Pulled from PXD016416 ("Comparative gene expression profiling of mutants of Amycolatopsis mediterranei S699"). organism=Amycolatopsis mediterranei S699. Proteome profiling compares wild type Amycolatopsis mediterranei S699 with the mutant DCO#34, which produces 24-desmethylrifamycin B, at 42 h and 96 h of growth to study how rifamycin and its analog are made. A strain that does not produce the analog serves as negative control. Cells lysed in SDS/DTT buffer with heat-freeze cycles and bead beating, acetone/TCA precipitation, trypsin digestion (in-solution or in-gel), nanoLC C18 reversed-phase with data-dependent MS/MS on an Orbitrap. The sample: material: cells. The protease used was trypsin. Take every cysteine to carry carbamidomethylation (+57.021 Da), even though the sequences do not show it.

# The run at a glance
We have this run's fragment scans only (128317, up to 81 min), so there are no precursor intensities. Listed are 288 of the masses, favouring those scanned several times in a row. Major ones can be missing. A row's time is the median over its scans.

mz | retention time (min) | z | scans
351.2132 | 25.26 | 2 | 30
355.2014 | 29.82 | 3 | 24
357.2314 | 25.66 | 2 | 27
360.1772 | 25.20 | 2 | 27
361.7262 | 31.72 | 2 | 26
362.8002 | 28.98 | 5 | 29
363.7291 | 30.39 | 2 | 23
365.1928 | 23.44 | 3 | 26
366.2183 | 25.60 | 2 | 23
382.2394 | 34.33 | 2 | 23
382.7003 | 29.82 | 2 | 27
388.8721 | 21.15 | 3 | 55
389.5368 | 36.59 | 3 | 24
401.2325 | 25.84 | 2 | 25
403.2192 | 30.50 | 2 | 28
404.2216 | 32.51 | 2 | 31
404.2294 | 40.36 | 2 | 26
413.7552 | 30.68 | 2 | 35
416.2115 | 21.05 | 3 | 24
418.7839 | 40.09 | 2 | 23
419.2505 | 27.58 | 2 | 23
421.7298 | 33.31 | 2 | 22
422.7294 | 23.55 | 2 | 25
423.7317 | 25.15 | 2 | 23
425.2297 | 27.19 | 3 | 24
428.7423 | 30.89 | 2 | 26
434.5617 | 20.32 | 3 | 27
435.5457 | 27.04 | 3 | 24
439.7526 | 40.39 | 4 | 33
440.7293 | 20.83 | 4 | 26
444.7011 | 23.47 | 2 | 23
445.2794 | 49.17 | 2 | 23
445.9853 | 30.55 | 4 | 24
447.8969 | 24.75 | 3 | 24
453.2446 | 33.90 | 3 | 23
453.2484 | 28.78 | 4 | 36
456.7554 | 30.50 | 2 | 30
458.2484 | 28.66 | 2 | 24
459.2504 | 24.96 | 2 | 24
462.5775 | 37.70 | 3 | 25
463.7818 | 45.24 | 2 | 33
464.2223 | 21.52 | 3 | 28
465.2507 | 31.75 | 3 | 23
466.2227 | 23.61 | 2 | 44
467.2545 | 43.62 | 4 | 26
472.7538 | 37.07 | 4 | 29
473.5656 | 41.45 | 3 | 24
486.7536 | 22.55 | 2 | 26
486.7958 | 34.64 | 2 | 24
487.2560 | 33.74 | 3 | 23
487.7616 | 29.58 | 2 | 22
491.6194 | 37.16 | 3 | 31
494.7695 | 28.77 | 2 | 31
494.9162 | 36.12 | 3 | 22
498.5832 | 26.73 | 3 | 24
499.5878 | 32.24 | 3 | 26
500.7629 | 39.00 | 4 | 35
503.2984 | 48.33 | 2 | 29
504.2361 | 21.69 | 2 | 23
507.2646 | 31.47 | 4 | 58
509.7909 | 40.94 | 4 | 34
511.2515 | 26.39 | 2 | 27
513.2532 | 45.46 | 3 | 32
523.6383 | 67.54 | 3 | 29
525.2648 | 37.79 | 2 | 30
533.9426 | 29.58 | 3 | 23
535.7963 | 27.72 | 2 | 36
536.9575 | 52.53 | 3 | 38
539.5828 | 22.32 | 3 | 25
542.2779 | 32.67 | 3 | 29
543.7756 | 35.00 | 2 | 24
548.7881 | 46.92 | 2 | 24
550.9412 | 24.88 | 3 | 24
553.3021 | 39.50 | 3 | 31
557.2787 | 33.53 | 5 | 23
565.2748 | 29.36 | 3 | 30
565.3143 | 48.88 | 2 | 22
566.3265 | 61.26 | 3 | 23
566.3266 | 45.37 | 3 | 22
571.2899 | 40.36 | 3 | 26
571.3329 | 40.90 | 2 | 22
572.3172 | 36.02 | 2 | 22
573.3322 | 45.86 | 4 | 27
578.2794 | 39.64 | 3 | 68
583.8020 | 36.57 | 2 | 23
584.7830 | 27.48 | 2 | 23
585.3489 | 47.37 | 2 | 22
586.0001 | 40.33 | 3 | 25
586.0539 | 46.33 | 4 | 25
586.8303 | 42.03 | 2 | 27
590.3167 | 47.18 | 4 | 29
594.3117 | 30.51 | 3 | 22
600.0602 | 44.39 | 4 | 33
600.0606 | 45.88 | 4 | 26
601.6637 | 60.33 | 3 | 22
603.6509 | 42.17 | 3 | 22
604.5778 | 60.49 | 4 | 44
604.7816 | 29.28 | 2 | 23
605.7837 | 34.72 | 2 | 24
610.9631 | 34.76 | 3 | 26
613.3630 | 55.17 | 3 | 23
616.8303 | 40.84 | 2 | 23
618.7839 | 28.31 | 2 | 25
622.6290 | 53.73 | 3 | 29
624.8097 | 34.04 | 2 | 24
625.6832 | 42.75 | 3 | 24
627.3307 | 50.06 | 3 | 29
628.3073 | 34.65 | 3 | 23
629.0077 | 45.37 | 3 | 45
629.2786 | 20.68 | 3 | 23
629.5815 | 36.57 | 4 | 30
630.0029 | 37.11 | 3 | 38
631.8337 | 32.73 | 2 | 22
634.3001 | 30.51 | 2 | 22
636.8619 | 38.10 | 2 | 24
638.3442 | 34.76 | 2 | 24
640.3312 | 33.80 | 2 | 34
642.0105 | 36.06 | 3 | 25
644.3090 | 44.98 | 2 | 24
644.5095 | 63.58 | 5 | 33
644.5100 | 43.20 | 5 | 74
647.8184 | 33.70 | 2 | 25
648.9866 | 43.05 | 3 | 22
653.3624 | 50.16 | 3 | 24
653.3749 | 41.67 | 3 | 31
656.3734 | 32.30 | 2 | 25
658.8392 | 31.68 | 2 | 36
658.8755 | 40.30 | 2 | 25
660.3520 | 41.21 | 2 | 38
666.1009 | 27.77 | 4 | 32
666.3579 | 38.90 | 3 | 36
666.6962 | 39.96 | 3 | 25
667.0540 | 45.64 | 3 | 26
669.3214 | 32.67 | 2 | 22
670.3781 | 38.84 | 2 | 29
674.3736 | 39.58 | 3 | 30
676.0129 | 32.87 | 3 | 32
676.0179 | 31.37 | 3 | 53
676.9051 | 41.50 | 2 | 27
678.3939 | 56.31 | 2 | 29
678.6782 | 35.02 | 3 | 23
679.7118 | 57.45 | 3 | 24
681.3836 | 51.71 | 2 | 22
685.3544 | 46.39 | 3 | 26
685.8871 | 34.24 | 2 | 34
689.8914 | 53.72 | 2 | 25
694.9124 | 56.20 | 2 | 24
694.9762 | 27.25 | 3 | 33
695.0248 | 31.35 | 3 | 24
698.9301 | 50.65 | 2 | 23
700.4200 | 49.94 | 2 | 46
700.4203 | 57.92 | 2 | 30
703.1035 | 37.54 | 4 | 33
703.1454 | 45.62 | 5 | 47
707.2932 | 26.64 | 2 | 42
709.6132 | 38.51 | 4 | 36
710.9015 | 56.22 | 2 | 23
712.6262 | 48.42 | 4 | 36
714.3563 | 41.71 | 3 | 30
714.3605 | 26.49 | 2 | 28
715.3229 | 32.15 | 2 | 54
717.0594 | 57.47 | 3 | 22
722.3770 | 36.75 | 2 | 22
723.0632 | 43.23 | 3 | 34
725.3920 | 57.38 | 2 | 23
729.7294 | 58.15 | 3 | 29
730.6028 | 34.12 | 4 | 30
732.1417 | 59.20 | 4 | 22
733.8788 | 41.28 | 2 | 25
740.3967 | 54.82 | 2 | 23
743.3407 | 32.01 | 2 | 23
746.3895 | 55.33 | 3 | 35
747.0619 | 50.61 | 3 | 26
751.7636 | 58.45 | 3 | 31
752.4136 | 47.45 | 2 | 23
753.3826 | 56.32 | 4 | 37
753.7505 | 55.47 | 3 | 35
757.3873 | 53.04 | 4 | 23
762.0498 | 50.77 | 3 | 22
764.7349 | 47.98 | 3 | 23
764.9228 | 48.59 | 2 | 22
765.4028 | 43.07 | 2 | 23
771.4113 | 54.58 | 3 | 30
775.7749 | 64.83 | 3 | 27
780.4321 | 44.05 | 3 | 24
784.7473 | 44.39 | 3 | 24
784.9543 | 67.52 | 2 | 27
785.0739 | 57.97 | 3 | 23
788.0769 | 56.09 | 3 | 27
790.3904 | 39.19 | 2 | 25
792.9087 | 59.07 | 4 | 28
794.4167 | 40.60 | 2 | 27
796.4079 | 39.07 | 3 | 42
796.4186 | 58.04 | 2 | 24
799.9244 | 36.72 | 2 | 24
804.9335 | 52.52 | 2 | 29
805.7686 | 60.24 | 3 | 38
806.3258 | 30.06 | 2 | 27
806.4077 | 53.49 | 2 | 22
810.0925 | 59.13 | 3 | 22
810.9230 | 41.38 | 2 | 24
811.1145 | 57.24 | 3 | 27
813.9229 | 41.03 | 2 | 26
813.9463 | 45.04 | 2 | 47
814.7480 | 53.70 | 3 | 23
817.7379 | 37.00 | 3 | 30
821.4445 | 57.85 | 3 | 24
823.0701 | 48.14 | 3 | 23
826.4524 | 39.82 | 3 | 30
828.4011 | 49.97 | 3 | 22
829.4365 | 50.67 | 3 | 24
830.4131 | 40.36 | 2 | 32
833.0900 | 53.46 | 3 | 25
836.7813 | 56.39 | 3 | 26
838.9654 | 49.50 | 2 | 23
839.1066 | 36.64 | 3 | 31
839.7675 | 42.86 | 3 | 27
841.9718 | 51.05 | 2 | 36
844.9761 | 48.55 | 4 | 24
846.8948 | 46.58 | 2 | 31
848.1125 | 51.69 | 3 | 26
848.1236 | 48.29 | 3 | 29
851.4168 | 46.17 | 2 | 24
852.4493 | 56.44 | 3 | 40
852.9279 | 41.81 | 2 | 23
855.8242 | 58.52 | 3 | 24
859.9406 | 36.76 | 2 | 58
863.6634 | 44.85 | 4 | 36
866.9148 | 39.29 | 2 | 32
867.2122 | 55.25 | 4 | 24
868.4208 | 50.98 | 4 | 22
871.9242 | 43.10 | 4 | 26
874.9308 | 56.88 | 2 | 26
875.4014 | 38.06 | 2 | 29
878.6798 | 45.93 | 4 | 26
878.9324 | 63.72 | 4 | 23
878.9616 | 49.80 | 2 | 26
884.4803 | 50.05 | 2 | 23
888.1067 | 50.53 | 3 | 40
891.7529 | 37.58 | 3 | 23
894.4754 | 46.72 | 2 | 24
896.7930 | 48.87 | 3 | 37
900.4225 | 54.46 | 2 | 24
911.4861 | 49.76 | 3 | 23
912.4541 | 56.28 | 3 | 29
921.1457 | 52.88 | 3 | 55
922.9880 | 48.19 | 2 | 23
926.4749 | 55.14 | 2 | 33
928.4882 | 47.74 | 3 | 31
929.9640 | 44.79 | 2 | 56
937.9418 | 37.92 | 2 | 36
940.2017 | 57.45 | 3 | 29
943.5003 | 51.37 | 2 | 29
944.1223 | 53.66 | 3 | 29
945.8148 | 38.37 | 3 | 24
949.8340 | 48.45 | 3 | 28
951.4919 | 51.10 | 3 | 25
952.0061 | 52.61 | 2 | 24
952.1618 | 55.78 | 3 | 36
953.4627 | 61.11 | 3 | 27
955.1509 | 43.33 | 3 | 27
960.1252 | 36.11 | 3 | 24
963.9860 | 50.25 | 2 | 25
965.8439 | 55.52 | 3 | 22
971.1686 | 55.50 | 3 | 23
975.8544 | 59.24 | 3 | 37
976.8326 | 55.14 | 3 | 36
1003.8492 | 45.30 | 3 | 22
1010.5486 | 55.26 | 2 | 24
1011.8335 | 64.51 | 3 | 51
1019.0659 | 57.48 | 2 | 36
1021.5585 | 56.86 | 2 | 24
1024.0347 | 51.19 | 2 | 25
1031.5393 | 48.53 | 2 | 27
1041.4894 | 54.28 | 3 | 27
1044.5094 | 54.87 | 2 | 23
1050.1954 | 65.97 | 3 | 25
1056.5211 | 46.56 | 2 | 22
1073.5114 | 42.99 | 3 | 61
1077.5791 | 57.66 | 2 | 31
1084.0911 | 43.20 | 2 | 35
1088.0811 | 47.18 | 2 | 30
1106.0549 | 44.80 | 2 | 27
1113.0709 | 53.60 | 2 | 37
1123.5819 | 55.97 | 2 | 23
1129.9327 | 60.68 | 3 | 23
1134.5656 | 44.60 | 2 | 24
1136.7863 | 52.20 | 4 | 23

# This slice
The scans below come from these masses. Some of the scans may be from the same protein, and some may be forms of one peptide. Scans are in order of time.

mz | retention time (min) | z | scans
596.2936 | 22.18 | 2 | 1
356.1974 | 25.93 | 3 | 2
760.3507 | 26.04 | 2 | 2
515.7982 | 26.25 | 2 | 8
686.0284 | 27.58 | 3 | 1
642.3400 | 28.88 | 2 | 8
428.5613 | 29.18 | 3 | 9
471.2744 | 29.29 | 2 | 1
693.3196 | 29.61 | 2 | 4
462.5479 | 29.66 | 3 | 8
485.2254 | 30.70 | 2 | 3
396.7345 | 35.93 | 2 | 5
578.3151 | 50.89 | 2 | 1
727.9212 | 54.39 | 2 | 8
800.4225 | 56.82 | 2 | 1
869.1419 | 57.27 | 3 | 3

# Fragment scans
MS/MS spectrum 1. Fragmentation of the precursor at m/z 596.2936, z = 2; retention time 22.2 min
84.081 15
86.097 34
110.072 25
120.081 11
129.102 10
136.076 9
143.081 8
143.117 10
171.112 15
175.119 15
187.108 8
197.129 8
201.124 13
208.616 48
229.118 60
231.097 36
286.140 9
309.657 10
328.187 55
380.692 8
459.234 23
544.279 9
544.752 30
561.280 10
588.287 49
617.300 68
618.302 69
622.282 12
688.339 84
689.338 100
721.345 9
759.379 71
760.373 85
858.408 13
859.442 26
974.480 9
Labelled peaks: nothing assigned
Best match: unidentified

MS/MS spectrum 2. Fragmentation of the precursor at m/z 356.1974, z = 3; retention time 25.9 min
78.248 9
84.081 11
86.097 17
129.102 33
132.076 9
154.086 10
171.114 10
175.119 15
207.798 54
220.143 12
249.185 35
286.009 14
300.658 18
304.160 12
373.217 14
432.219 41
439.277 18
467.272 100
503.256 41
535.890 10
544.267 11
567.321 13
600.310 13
Labelled peaks: 175.119 y1, 304.160 y2, 432.219 y3, 503.256 y4, 600.310 y5, 300.658 y5^2, 467.272 b5, 439.277 a5
Best match: AARPAPAQER - 99%

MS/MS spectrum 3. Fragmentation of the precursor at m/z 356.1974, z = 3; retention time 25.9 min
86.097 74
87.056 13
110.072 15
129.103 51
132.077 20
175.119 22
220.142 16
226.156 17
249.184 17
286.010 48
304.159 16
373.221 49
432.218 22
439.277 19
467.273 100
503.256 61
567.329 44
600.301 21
The same precursor as scan 2 and at about the same time. The peaks in common include scan 2's b5, y1, y2, y3, y4 and y5.
Labelled peaks: 175.119 y1, 304.159 y2, 432.218 y3, 503.256 y4, 600.301 y5, 467.273 b5, 439.277 a5
Best match: AARPAPAQER - 99%

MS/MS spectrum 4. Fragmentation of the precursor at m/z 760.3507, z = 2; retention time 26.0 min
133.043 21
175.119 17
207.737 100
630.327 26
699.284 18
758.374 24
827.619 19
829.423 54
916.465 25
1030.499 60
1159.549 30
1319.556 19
Labelled peaks: 175.119 y1, 630.327 y5, 829.423 y7, 916.465 y8, 1030.499 y9, 1159.549 y10, 1319.556 y11, 133.043 C(cam) immonium
Best match: VTCENSAQNNQVR - 99%

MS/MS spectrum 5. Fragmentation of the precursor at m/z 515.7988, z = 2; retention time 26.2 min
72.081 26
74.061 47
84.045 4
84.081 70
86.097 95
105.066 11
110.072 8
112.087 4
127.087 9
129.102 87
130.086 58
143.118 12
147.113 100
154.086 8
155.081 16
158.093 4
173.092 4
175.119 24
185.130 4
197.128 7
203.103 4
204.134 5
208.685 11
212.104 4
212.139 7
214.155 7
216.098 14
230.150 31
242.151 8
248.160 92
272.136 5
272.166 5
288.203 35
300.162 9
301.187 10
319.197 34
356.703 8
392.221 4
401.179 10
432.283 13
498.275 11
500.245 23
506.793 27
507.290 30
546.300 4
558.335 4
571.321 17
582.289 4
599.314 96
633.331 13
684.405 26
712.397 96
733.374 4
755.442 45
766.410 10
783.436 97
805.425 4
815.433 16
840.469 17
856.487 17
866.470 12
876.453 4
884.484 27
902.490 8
Labelled peaks: 147.113 y1, 248.160 y2, 319.197 y3, 432.283 y4, 272.136 b2, 401.179 b3, 500.245 b4, 599.314 b5, 300.162 b5^2, 712.397 b6, 356.703 b6^2, 783.436 b7, 392.221 b7^2, 884.484 b8, 129.102 y1-H2O, 130.086 y1-NH3, 230.150 y2-H2O, 301.187 y3-H2O, 582.289 b5-NH3, 766.410 b7-NH3, 866.470 b8-H2O, 571.321 a5, 684.405 a6, 755.442 a7, 856.487 a8, 506.793 parent-H2O^2, 507.290 parent-NH3^2, 155.081 int AT-H2O, 173.092 int AT, 185.130 int LA, 72.081 V immonium, 74.061 T immonium, 84.045 E-H2O immonium, 84.081 K-NH3 immonium, 86.097 L/I immonium, 112.087 R-NH3 immonium
Best match: RDEVVLATK - 99%

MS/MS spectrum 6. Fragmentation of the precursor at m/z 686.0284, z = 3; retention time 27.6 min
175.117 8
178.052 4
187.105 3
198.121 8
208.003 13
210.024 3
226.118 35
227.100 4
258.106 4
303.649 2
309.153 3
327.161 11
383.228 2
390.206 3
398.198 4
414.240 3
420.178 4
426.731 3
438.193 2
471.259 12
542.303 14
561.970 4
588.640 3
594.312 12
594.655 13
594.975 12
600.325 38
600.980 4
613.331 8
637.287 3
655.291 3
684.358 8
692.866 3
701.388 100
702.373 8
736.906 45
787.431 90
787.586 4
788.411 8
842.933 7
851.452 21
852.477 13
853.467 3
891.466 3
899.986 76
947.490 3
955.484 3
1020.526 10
Labelled peaks: 175.117 y1, 414.240 y4, 471.259 y5, 542.303 y6, 613.331 y7, 852.477 y10, 426.731 y10^2, 701.388 y15^2, 736.906 y16^2, 787.431 y17^2, 851.452 y18^2, 899.986 y19^2, 600.325 y19^3, 258.106 b3, 655.291 b7, 692.866 y15-NH3^2, 842.933 y18-NH3^2, 891.466 y19-NH3^2, 955.484 y20-H2O^2, 637.287 b7-H2O, 198.121 int PQ-CO, 226.118 int PQ, 227.100 int EP, 309.153 int PQT-H2O, 327.161 int PQT, 398.198 int PQTA
Best match: GAEPQTAPQRPAPAAAAGPAAR - 99%

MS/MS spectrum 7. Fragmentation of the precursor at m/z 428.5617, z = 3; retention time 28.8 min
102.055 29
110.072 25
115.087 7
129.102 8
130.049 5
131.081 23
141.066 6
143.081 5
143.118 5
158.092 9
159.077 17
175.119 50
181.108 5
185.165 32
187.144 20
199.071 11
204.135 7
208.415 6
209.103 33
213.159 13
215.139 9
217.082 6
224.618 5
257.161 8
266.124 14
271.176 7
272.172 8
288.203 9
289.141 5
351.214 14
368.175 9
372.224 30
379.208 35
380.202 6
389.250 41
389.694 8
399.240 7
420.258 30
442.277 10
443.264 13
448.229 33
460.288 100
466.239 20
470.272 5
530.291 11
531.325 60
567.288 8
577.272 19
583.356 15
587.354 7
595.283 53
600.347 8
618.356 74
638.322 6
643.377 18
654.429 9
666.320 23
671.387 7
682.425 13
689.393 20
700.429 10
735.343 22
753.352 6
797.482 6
Labelled peaks: 175.119 y1, 288.203 y2, 389.250 y3, 460.288 y4, 531.325 y5, 618.356 y6, 689.393 y7, 209.103 b2, 266.124 b3, 379.208 b4, 466.239 b5, 595.283 b6, 666.320 b7, 753.352 b8, 158.092 y1-NH3, 271.176 y2-NH3, 372.224 y3-NH3, 442.277 y4-H2O, 443.264 y4-NH3, 257.161 y5-H2O^2, 600.347 y6-H2O, 671.387 y7-H2O, 448.229 b5-H2O, 224.618 b5-H2O^2, 577.272 b6-H2O, 289.141 b6-H2O^2, 735.343 b8-H2O, 368.175 b8-H2O^2, 181.108 a2, 351.214 a4, 567.288 a6, 638.322 a7, 115.087 int AA-CO, 131.081 int AS-CO, 141.066 int AS-H2O, 143.081 int AA, 159.077 int AS, 187.144 int TI-CO, 199.071 int SE-H2O, 215.139 int TI, 217.082 int SE, 102.055 E immonium, 110.072 H immonium
Best match: HAGISEASAATIR - 99%
Probably co-isolated: RIEALVR [z=2] - 470.272 b4, 583.356 b5, 587.354 y5, 682.425 b6, 700.429 y6

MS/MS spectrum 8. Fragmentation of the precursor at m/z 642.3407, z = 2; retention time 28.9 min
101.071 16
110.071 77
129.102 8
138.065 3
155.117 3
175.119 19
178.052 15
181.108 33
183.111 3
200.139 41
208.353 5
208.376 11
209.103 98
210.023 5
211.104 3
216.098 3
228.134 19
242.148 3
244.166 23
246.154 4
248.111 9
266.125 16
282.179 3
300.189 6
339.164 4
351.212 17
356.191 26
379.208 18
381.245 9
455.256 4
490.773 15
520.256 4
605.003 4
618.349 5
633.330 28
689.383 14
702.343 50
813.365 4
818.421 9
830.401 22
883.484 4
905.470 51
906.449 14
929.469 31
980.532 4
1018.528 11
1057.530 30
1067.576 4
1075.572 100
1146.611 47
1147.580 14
The same neutral mass as scan 7, at another charge and at about the same time. The peaks in common include scan 7's b2, b3, b4, y1, y6 and y7.
Labelled peaks: 175.119 y1, 618.349 y6, 689.383 y7, 905.470 y9, 1075.572 y11, 1146.611 y12, 209.103 b2, 266.125 b3, 379.208 b4, 248.111 b3-H2O, 181.108 a2, 351.212 a4, 633.330 parent-H2O^2, 242.148 int AGI, 110.071 H immonium
Best match: HAGISEASAATIR - 99%
Probably co-isolated: NIQVQPTEEAR [z=2] - 228.134 b2, 246.154 y2, 356.191 b3, 702.343 y6, 830.401 y7, 929.469 y8, 1057.530 y9

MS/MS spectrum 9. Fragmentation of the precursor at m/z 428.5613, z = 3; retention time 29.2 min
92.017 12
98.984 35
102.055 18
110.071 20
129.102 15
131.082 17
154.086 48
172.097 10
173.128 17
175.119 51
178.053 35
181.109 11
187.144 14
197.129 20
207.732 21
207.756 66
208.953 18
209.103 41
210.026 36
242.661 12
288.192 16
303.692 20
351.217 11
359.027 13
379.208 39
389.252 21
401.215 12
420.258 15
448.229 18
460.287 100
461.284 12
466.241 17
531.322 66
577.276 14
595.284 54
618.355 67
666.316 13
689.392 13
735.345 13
Same precursor as scan 7 and at about the same time. Shared peaks include that scan's b6, b7, y1, y3, y4, y5, y6 and y7.
Labelled peaks: 175.119 y1, 389.252 y3, 460.287 y4, 531.322 y5, 618.355 y6, 689.392 y7, 209.103 b2, 379.208 b4, 466.241 b5, 595.284 b6, 666.316 b7, 401.215 y8-NH3^2, 448.229 b5-H2O, 577.276 b6-H2O, 735.345 b8-H2O, 181.109 a2, 102.055 E immonium, 110.071 H immonium
Best match: HAGISEASAATIR - 99%

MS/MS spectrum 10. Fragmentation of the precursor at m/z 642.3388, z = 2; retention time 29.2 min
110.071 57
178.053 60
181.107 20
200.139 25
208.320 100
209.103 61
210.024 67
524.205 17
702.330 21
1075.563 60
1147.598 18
Labelled peaks: 1075.563 y11, 209.103 b2, 181.107 a2, 110.071 H immonium
Best match: HAGISEASAATIR - 60%

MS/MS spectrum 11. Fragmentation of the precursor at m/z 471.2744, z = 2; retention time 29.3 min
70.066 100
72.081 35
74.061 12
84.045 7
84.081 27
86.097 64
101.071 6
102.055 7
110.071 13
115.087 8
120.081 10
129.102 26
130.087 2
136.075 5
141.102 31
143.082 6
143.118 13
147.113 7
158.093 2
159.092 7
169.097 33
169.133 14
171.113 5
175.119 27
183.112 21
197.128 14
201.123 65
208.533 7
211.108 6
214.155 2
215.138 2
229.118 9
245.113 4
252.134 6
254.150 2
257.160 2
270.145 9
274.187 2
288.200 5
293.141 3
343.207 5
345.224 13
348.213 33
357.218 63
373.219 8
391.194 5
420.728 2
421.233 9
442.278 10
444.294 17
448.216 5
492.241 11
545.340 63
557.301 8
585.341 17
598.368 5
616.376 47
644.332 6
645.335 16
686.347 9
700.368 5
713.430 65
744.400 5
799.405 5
Labelled peaks: 175.119 y1, 274.187 y2, 345.224 y3, 444.294 y4, 545.340 y5, 616.376 y6, 713.430 y7, 357.218 y7^2, 229.118 b2, 158.093 y1-NH3, 257.160 y2-NH3, 598.368 y6-H2O, 348.213 y7-H2O^2, 211.108 b2-H2O, 102.055 a1, 201.123 a2, 141.102 int PA-CO, 143.118 int VA-CO, 169.097 int PA, 169.133 int VP-CO, 171.113 int VA, 197.128 int VP, 252.134 int PAT-H2O, 270.145 int PAT, 70.066 P immonium, 72.081 V immonium, 74.061 T immonium, 84.045 E-H2O immonium
Best match: EVPATVAVR - 99%

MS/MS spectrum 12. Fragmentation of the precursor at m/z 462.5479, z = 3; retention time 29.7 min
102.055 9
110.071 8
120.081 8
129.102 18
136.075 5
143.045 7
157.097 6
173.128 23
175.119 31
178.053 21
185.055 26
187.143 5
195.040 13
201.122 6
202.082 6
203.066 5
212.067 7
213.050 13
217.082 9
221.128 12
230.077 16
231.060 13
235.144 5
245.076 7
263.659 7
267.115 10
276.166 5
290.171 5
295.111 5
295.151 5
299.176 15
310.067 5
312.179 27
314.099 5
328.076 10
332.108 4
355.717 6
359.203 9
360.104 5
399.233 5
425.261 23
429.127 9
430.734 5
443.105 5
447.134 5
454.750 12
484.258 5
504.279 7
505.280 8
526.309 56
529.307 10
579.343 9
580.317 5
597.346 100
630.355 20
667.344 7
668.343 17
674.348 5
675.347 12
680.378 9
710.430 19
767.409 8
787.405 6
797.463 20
Labelled peaks: 175.119 y1, 312.179 y2, 425.261 y3, 526.309 y4, 263.659 y4^2, 597.346 y5, 299.176 y5^2, 710.430 y6, 355.717 y6^2, 797.463 y7, 399.233 y7^2, 230.077 b2, 295.151 y2-NH3, 580.317 y5-NH3, 290.171 y5-H2O^2, 454.750 y8-H2O^2, 212.067 b2-H2O, 213.050 b2-NH3, 328.076 b3-NH3, 443.105 b4-NH3, 202.082 a2, 173.128 int SI-CO, 201.122 int SI, 203.066 int DD-CO, 217.082 int ES, 231.060 int DD, 245.076 int DE, 314.099 int DES-H2O, 332.108 int DES, 360.104 int DDE, 447.134 int DDES, 102.055 E immonium, 110.071 H immonium
Best match: DNDDESIATIHR - 99%

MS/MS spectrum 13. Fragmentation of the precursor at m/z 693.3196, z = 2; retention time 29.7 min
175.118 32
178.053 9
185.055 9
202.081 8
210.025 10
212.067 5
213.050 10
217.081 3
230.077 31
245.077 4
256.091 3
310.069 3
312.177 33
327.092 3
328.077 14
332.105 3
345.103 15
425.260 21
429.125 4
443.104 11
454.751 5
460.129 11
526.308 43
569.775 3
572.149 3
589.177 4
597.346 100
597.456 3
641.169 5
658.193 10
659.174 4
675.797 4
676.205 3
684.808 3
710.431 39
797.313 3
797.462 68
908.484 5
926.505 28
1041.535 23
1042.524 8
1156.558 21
The same neutral mass as scan 12, in a different charge state and at about the same time. The peaks in common include that scan's b2, y1, y2, y3, y4, y5, y6 and y7.
Labelled peaks: 175.118 y1, 312.177 y2, 425.260 y3, 526.308 y4, 597.346 y5, 710.431 y6, 797.462 y7, 926.505 y8, 1041.535 y9, 1156.558 y10, 230.077 b2, 345.103 b3, 460.129 b4, 589.177 b5, 676.205 b6, 454.751 y8-H2O^2, 569.775 y10-H2O^2, 212.067 b2-H2O, 213.050 b2-NH3, 327.092 b3-H2O, 328.077 b3-NH3, 443.104 b4-NH3, 572.149 b5-NH3, 658.193 b6-H2O, 659.174 b6-NH3, 202.081 a2, 684.808 parent-NH3^2, 217.081 int ES, 245.077 int DE
Best match: DNDDESIATIHR - 99%

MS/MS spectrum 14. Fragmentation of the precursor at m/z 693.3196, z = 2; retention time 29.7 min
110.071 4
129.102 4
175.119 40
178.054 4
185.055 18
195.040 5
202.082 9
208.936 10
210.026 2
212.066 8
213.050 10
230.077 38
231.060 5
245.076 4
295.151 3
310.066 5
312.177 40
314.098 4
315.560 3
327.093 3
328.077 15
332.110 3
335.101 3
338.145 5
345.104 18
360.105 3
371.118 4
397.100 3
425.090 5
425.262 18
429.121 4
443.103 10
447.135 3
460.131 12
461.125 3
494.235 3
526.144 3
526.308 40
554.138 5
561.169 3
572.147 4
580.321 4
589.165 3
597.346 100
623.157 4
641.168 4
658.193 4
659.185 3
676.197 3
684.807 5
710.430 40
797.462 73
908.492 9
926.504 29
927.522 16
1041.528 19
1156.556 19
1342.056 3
The same precursor as scan 13 and at about the same time. Shared peaks include that scan's y3, y4, y5, y6, y7, y8, y9 and y10.
Labelled peaks: 175.119 y1, 312.177 y2, 425.262 y3, 526.308 y4, 597.346 y5, 710.430 y6, 797.462 y7, 926.504 y8, 1041.528 y9, 1156.556 y10, 230.077 b2, 345.104 b3, 460.131 b4, 295.151 y2-NH3, 580.321 y5-NH3, 908.492 y8-H2O, 212.066 b2-H2O, 213.050 b2-NH3, 327.093 b3-H2O, 328.077 b3-NH3, 443.103 b4-NH3, 572.147 b5-NH3, 658.193 b6-H2O, 202.082 a2, 684.807 parent-NH3^2, 231.060 int DD, 245.076 int DE, 314.098 int DES-H2O, 332.110 int DES, 360.105 int DDE, 447.135 int DDES, 110.071 H immonium
Best match: DNDDESIATIHR - 99%

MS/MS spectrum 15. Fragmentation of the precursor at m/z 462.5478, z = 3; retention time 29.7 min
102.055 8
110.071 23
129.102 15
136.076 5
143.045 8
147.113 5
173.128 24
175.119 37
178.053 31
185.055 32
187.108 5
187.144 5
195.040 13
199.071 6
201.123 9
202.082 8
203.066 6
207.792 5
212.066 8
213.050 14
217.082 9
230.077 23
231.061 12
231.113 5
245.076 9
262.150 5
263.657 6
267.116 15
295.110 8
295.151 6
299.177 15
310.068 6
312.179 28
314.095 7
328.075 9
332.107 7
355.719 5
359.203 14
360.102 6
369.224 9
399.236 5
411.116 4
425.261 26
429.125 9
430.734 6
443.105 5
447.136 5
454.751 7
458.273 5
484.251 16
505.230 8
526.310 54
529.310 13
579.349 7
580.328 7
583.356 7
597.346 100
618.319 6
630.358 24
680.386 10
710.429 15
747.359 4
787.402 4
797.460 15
The same precursor as scan 12 and at about the same time. Recurring here: that scan's y4, y4^2, y5, y5^2, y6, y6^2, y7 and y7^2.
Labelled peaks: 175.119 y1, 312.179 y2, 425.261 y3, 526.310 y4, 263.657 y4^2, 597.346 y5, 299.177 y5^2, 710.429 y6, 355.719 y6^2, 797.460 y7, 399.236 y7^2, 230.077 b2, 295.151 y2-NH3, 454.751 y8-H2O^2, 212.066 b2-H2O, 213.050 b2-NH3, 328.075 b3-NH3, 443.105 b4-NH3, 202.082 a2, 173.128 int SI-CO, 199.071 int ES-H2O, 201.123 int SI, 203.066 int DD-CO, 217.082 int ES, 231.061 int DD, 245.076 int DE, 314.095 int DES-H2O, 332.107 int DES, 360.102 int DDE, 447.136 int DDES, 102.055 E immonium, 110.071 H immonium
Best match: DNDDESIATIHR - 99%

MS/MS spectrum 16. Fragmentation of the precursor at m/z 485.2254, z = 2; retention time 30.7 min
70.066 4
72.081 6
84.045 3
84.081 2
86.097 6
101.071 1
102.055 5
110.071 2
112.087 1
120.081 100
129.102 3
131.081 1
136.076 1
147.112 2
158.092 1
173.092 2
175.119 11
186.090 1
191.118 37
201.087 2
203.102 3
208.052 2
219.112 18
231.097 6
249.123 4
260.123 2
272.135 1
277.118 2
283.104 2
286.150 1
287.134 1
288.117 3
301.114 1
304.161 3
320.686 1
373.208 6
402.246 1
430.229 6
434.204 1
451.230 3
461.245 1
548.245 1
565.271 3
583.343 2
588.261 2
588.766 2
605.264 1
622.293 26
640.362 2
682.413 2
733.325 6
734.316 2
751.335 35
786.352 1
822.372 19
Labelled peaks: 175.119 y1, 304.161 y2, 451.230 y3, 565.271 y4, 622.293 y5, 751.335 y6, 822.372 y7, 219.112 b2, 158.092 y1-NH3, 286.150 y2-H2O, 287.134 y2-NH3, 434.204 y3-NH3, 548.245 y4-NH3, 605.264 y5-NH3, 733.325 y6-H2O, 191.118 a2, 173.092 int AE-CO, 201.087 int AE, 249.123 int FE-CO, 277.118 int FE, 283.104 int EGN-H2O, 301.114 int EGN, 84.045 E-H2O immonium, 102.055 E immonium, 112.087 R-NH3 immonium, 120.081 F immonium
Best match: FAEGNFER - 99%

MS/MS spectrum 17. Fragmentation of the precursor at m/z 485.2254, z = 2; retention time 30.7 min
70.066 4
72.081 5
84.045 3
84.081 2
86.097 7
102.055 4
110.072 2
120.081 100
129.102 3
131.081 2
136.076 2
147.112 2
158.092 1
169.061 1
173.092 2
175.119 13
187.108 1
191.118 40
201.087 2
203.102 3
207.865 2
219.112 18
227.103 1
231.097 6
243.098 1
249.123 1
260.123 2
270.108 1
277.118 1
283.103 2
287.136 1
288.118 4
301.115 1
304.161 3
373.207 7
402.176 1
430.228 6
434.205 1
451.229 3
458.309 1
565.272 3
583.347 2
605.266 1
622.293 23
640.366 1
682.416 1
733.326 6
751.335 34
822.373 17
The same precursor as scan 16 and at about the same time. Recurring here: scan 16's b2, y1, y2, y3, y4, y5, y6 and y7.
Labelled peaks: 175.119 y1, 304.161 y2, 451.229 y3, 565.272 y4, 622.293 y5, 751.335 y6, 822.373 y7, 219.112 b2, 158.092 y1-NH3, 287.136 y2-NH3, 434.205 y3-NH3, 605.266 y5-NH3, 733.326 y6-H2O, 191.118 a2, 173.092 int AE-CO, 201.087 int AE, 249.123 int FE-CO, 277.118 int FE, 283.103 int EGN-H2O, 301.115 int EGN, 84.045 E-H2O immonium, 102.055 E immonium, 120.081 F immonium
Best match: FAEGNFER - 99%

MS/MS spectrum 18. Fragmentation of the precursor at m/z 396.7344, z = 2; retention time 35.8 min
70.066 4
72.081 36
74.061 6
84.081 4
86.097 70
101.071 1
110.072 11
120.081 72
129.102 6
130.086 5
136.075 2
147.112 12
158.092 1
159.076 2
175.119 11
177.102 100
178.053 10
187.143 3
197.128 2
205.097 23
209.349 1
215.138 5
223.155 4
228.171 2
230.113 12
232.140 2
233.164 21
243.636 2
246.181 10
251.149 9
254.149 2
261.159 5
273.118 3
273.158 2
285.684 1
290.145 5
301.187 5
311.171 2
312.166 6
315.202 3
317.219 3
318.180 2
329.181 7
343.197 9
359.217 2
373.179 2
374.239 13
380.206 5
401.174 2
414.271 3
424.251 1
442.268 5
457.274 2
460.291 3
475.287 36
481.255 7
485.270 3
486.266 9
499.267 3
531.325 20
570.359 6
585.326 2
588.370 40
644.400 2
Labelled peaks: 147.112 y1, 246.181 y2, 317.219 y3, 374.239 y4, 475.287 y5, 588.370 y6, 205.097 b2, 318.180 b3, 129.102 y1-H2O, 130.086 y1-NH3, 228.171 y2-H2O, 457.274 y5-H2O, 570.359 y6-H2O, 285.684 y6-H2O^2, 359.217 y7-H2O^2, 177.102 a2, 159.076 int TG, 187.143 int LT-CO, 197.128 int LT-H2O, 215.138 int LT, 230.113 int TGA, 233.164 int FL-CO, 261.159 int FL, 329.181 int TGAV, 343.197 int LTGA, 72.081 V immonium, 74.061 T immonium, 84.081 K-NH3 immonium, 86.097 L/I immonium, 120.081 F immonium
Best match: GFLTGAVK - 99%

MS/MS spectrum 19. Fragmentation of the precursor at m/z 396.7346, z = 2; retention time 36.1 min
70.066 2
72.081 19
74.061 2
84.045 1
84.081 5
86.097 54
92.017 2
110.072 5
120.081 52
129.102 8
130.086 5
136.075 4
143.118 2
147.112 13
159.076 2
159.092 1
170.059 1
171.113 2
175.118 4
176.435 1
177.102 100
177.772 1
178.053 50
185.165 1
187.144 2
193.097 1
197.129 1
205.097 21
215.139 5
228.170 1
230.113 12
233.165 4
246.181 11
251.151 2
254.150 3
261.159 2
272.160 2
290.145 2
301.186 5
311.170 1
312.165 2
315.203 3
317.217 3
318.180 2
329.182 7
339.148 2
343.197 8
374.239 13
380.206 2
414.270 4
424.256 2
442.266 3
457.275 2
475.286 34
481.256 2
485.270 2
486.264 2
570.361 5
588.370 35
The same precursor as scan 18 and at about the same time. Recurring here: that scan's b2, b3, y1, y2, y3, y4, y5 and y6.
Labelled peaks: 147.112 y1, 246.181 y2, 317.217 y3, 374.239 y4, 475.286 y5, 588.370 y6, 205.097 b2, 318.180 b3, 129.102 y1-H2O, 130.086 y1-NH3, 228.170 y2-H2O, 457.275 y5-H2O, 570.361 y6-H2O, 177.102 a2, 143.118 int AV-CO, 159.076 int TG, 171.113 int AV, 187.144 int LT-CO, 197.129 int LT-H2O, 215.139 int LT, 230.113 int TGA, 233.165 int FL-CO, 254.150 int LTG-H2O, 261.159 int FL, 272.160 int LTG, 329.182 int TGAV, 343.197 int LTGA, 72.081 V immonium, 74.061 T immonium, 84.081 K-NH3 immonium, 86.097 L/I immonium, 120.081 F immonium
Best match: GFLTGAVK - 99%

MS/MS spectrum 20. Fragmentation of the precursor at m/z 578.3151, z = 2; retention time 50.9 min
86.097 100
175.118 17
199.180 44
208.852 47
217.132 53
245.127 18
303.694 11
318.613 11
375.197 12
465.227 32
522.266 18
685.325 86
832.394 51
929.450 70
Labelled peaks: 175.118 y1, 375.197 y3, 522.266 y4, 685.325 y5, 832.394 y6, 929.450 y7, 465.227 y7^2, 199.180 a2, 217.132 int PF-CO, 245.127 int PF, 86.097 L/I immonium
Best match: LLPFYFAER - 99%

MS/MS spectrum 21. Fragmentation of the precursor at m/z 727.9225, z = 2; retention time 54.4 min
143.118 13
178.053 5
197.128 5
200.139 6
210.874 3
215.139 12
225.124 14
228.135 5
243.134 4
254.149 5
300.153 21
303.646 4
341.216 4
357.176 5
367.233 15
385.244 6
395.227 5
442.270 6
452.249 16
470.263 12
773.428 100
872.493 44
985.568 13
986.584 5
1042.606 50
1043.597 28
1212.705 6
Labelled peaks: 442.270 y4, 773.428 y7, 872.493 y8, 985.568 y9, 1042.606 y10, 1212.705 y12, 243.134 b2, 300.153 b3, 470.263 b5, 225.124 b2-H2O, 395.227 b4-H2O, 452.249 b5-H2O, 215.139 a2, 197.128 int VP, 228.135 int GIG, 341.216 int LGIG, 367.233 int GIVP
Best match: ELGIGIVPFSPLGR - 99%

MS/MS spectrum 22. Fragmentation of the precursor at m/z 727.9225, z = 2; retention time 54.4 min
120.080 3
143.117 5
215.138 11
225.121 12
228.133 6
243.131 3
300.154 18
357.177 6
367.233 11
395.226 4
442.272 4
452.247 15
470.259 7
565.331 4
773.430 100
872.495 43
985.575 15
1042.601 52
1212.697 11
The same precursor as scan 21 and at about the same time. Recurring here: that scan's b3, b5, y4, y7, y8, y9, y10 and y12.
Labelled peaks: 442.272 y4, 773.430 y7, 872.495 y8, 985.575 y9, 1042.601 y10, 1212.697 y12, 243.131 b2, 300.154 b3, 470.259 b5, 225.121 b2-H2O, 395.226 b4-H2O, 452.247 b5-H2O, 565.331 b6-H2O, 215.138 a2, 228.133 int GIG, 367.233 int GIVP, 120.080 F immonium
Best match: ELGIGIVPFSPLGR - 99%

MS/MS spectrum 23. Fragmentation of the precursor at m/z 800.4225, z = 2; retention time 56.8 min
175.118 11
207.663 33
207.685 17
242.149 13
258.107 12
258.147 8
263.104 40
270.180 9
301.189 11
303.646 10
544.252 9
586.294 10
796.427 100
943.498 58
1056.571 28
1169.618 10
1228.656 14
Labelled peaks: 175.118 y1, 586.294 y5, 796.427 y7, 943.498 y8, 1056.571 y9, 544.252 b5, 258.107 int EQ
Best match: ATEELLFPLPGEQR - 90%

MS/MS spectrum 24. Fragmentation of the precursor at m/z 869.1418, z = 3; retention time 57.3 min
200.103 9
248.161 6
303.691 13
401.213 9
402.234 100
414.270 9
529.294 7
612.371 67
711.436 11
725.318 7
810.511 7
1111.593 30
Labelled peaks: 248.161 y2, 402.234 y4, 612.371 y6, 711.436 y7, 810.511 y8, 1111.593 y11, 200.103 int QA
Best match: GVTAGQLALAWVQAQGEDVVPIPGTK - 60%

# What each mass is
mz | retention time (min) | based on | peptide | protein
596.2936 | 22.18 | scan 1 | unlabelled | -
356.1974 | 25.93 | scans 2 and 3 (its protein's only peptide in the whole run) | AARPAPAQER | Probable peptidoglycan glycosyltransferase FtsW (A0A9R0P2D6) (rests on one peptide)
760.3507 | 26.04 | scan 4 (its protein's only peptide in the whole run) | VTCENSAQNNQVR | Serine/threonine protein kinase (A0A9R0NTS4) (rests on one peptide)
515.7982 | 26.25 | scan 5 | RDEVVLATK | Aldo/keto reductase (A0A9R0U6A4)
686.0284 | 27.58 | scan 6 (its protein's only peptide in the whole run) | GAEPQTAPQRPAPAAAAGPAAR | Cold shock protein CspA (A0A9R0UB11) (rests on one peptide)
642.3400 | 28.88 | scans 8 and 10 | HAGISEASAATIR | Aldo/keto reductase (A0A9R0U6A4)
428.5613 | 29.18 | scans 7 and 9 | HAGISEASAATIR | Aldo/keto reductase (A0A9R0U6A4)
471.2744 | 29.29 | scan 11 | EVPATVAVR | Subtilisin-like serine protease (A0A9R0NSL5)
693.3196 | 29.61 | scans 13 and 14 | DNDDESIATIHR | Aldo/keto reductase (A0A9R0U6A4)
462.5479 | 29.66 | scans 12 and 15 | DNDDESIATIHR | Aldo/keto reductase (A0A9R0U6A4)
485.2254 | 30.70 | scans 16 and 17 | FAEGNFER | Aldo/keto reductase (A0A9R0U6A4)
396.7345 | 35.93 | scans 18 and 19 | GFLTGAVK | Aldo/keto reductase (A0A9R0U6A4)
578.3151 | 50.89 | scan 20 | LLPFYFAER | L-lysine N6-monooxygenase MbtG (A0A9R0NV76)
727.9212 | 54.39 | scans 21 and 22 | ELGIGIVPFSPLGR | Aldo/keto reductase (A0A9R0U6A4)
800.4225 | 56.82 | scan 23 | ATEELLFPLPGEQR | Subtilisin-like serine protease (A0A9R0NSL5)
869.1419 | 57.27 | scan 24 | GVTAGQLALAWVQAQGEDVVPIPGTK (uncertain) | Aldo/keto reductase (A0A9R0U6A4), if the peptide is right

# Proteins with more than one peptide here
- Scans 5, 7, 8, 9, 12, 13, 14, 15, 16, 17, 18, 19, 21 and 22: 6 peptides of Aldo/keto reductase (RAM_04545, A0A9R0U6A4). These scans cover residues 29-40, 72-80, 147-159, 191-212 and 229-236 of its 325 residues. Scans 10 and 24 may belong here too.
- Scans 11 and 23: 2 peptides of Subtilisin-like serine protease (RAM_06900, A0A9R0NSL5). These scans cover residues 80-93 and 155-163 of its 380 residues.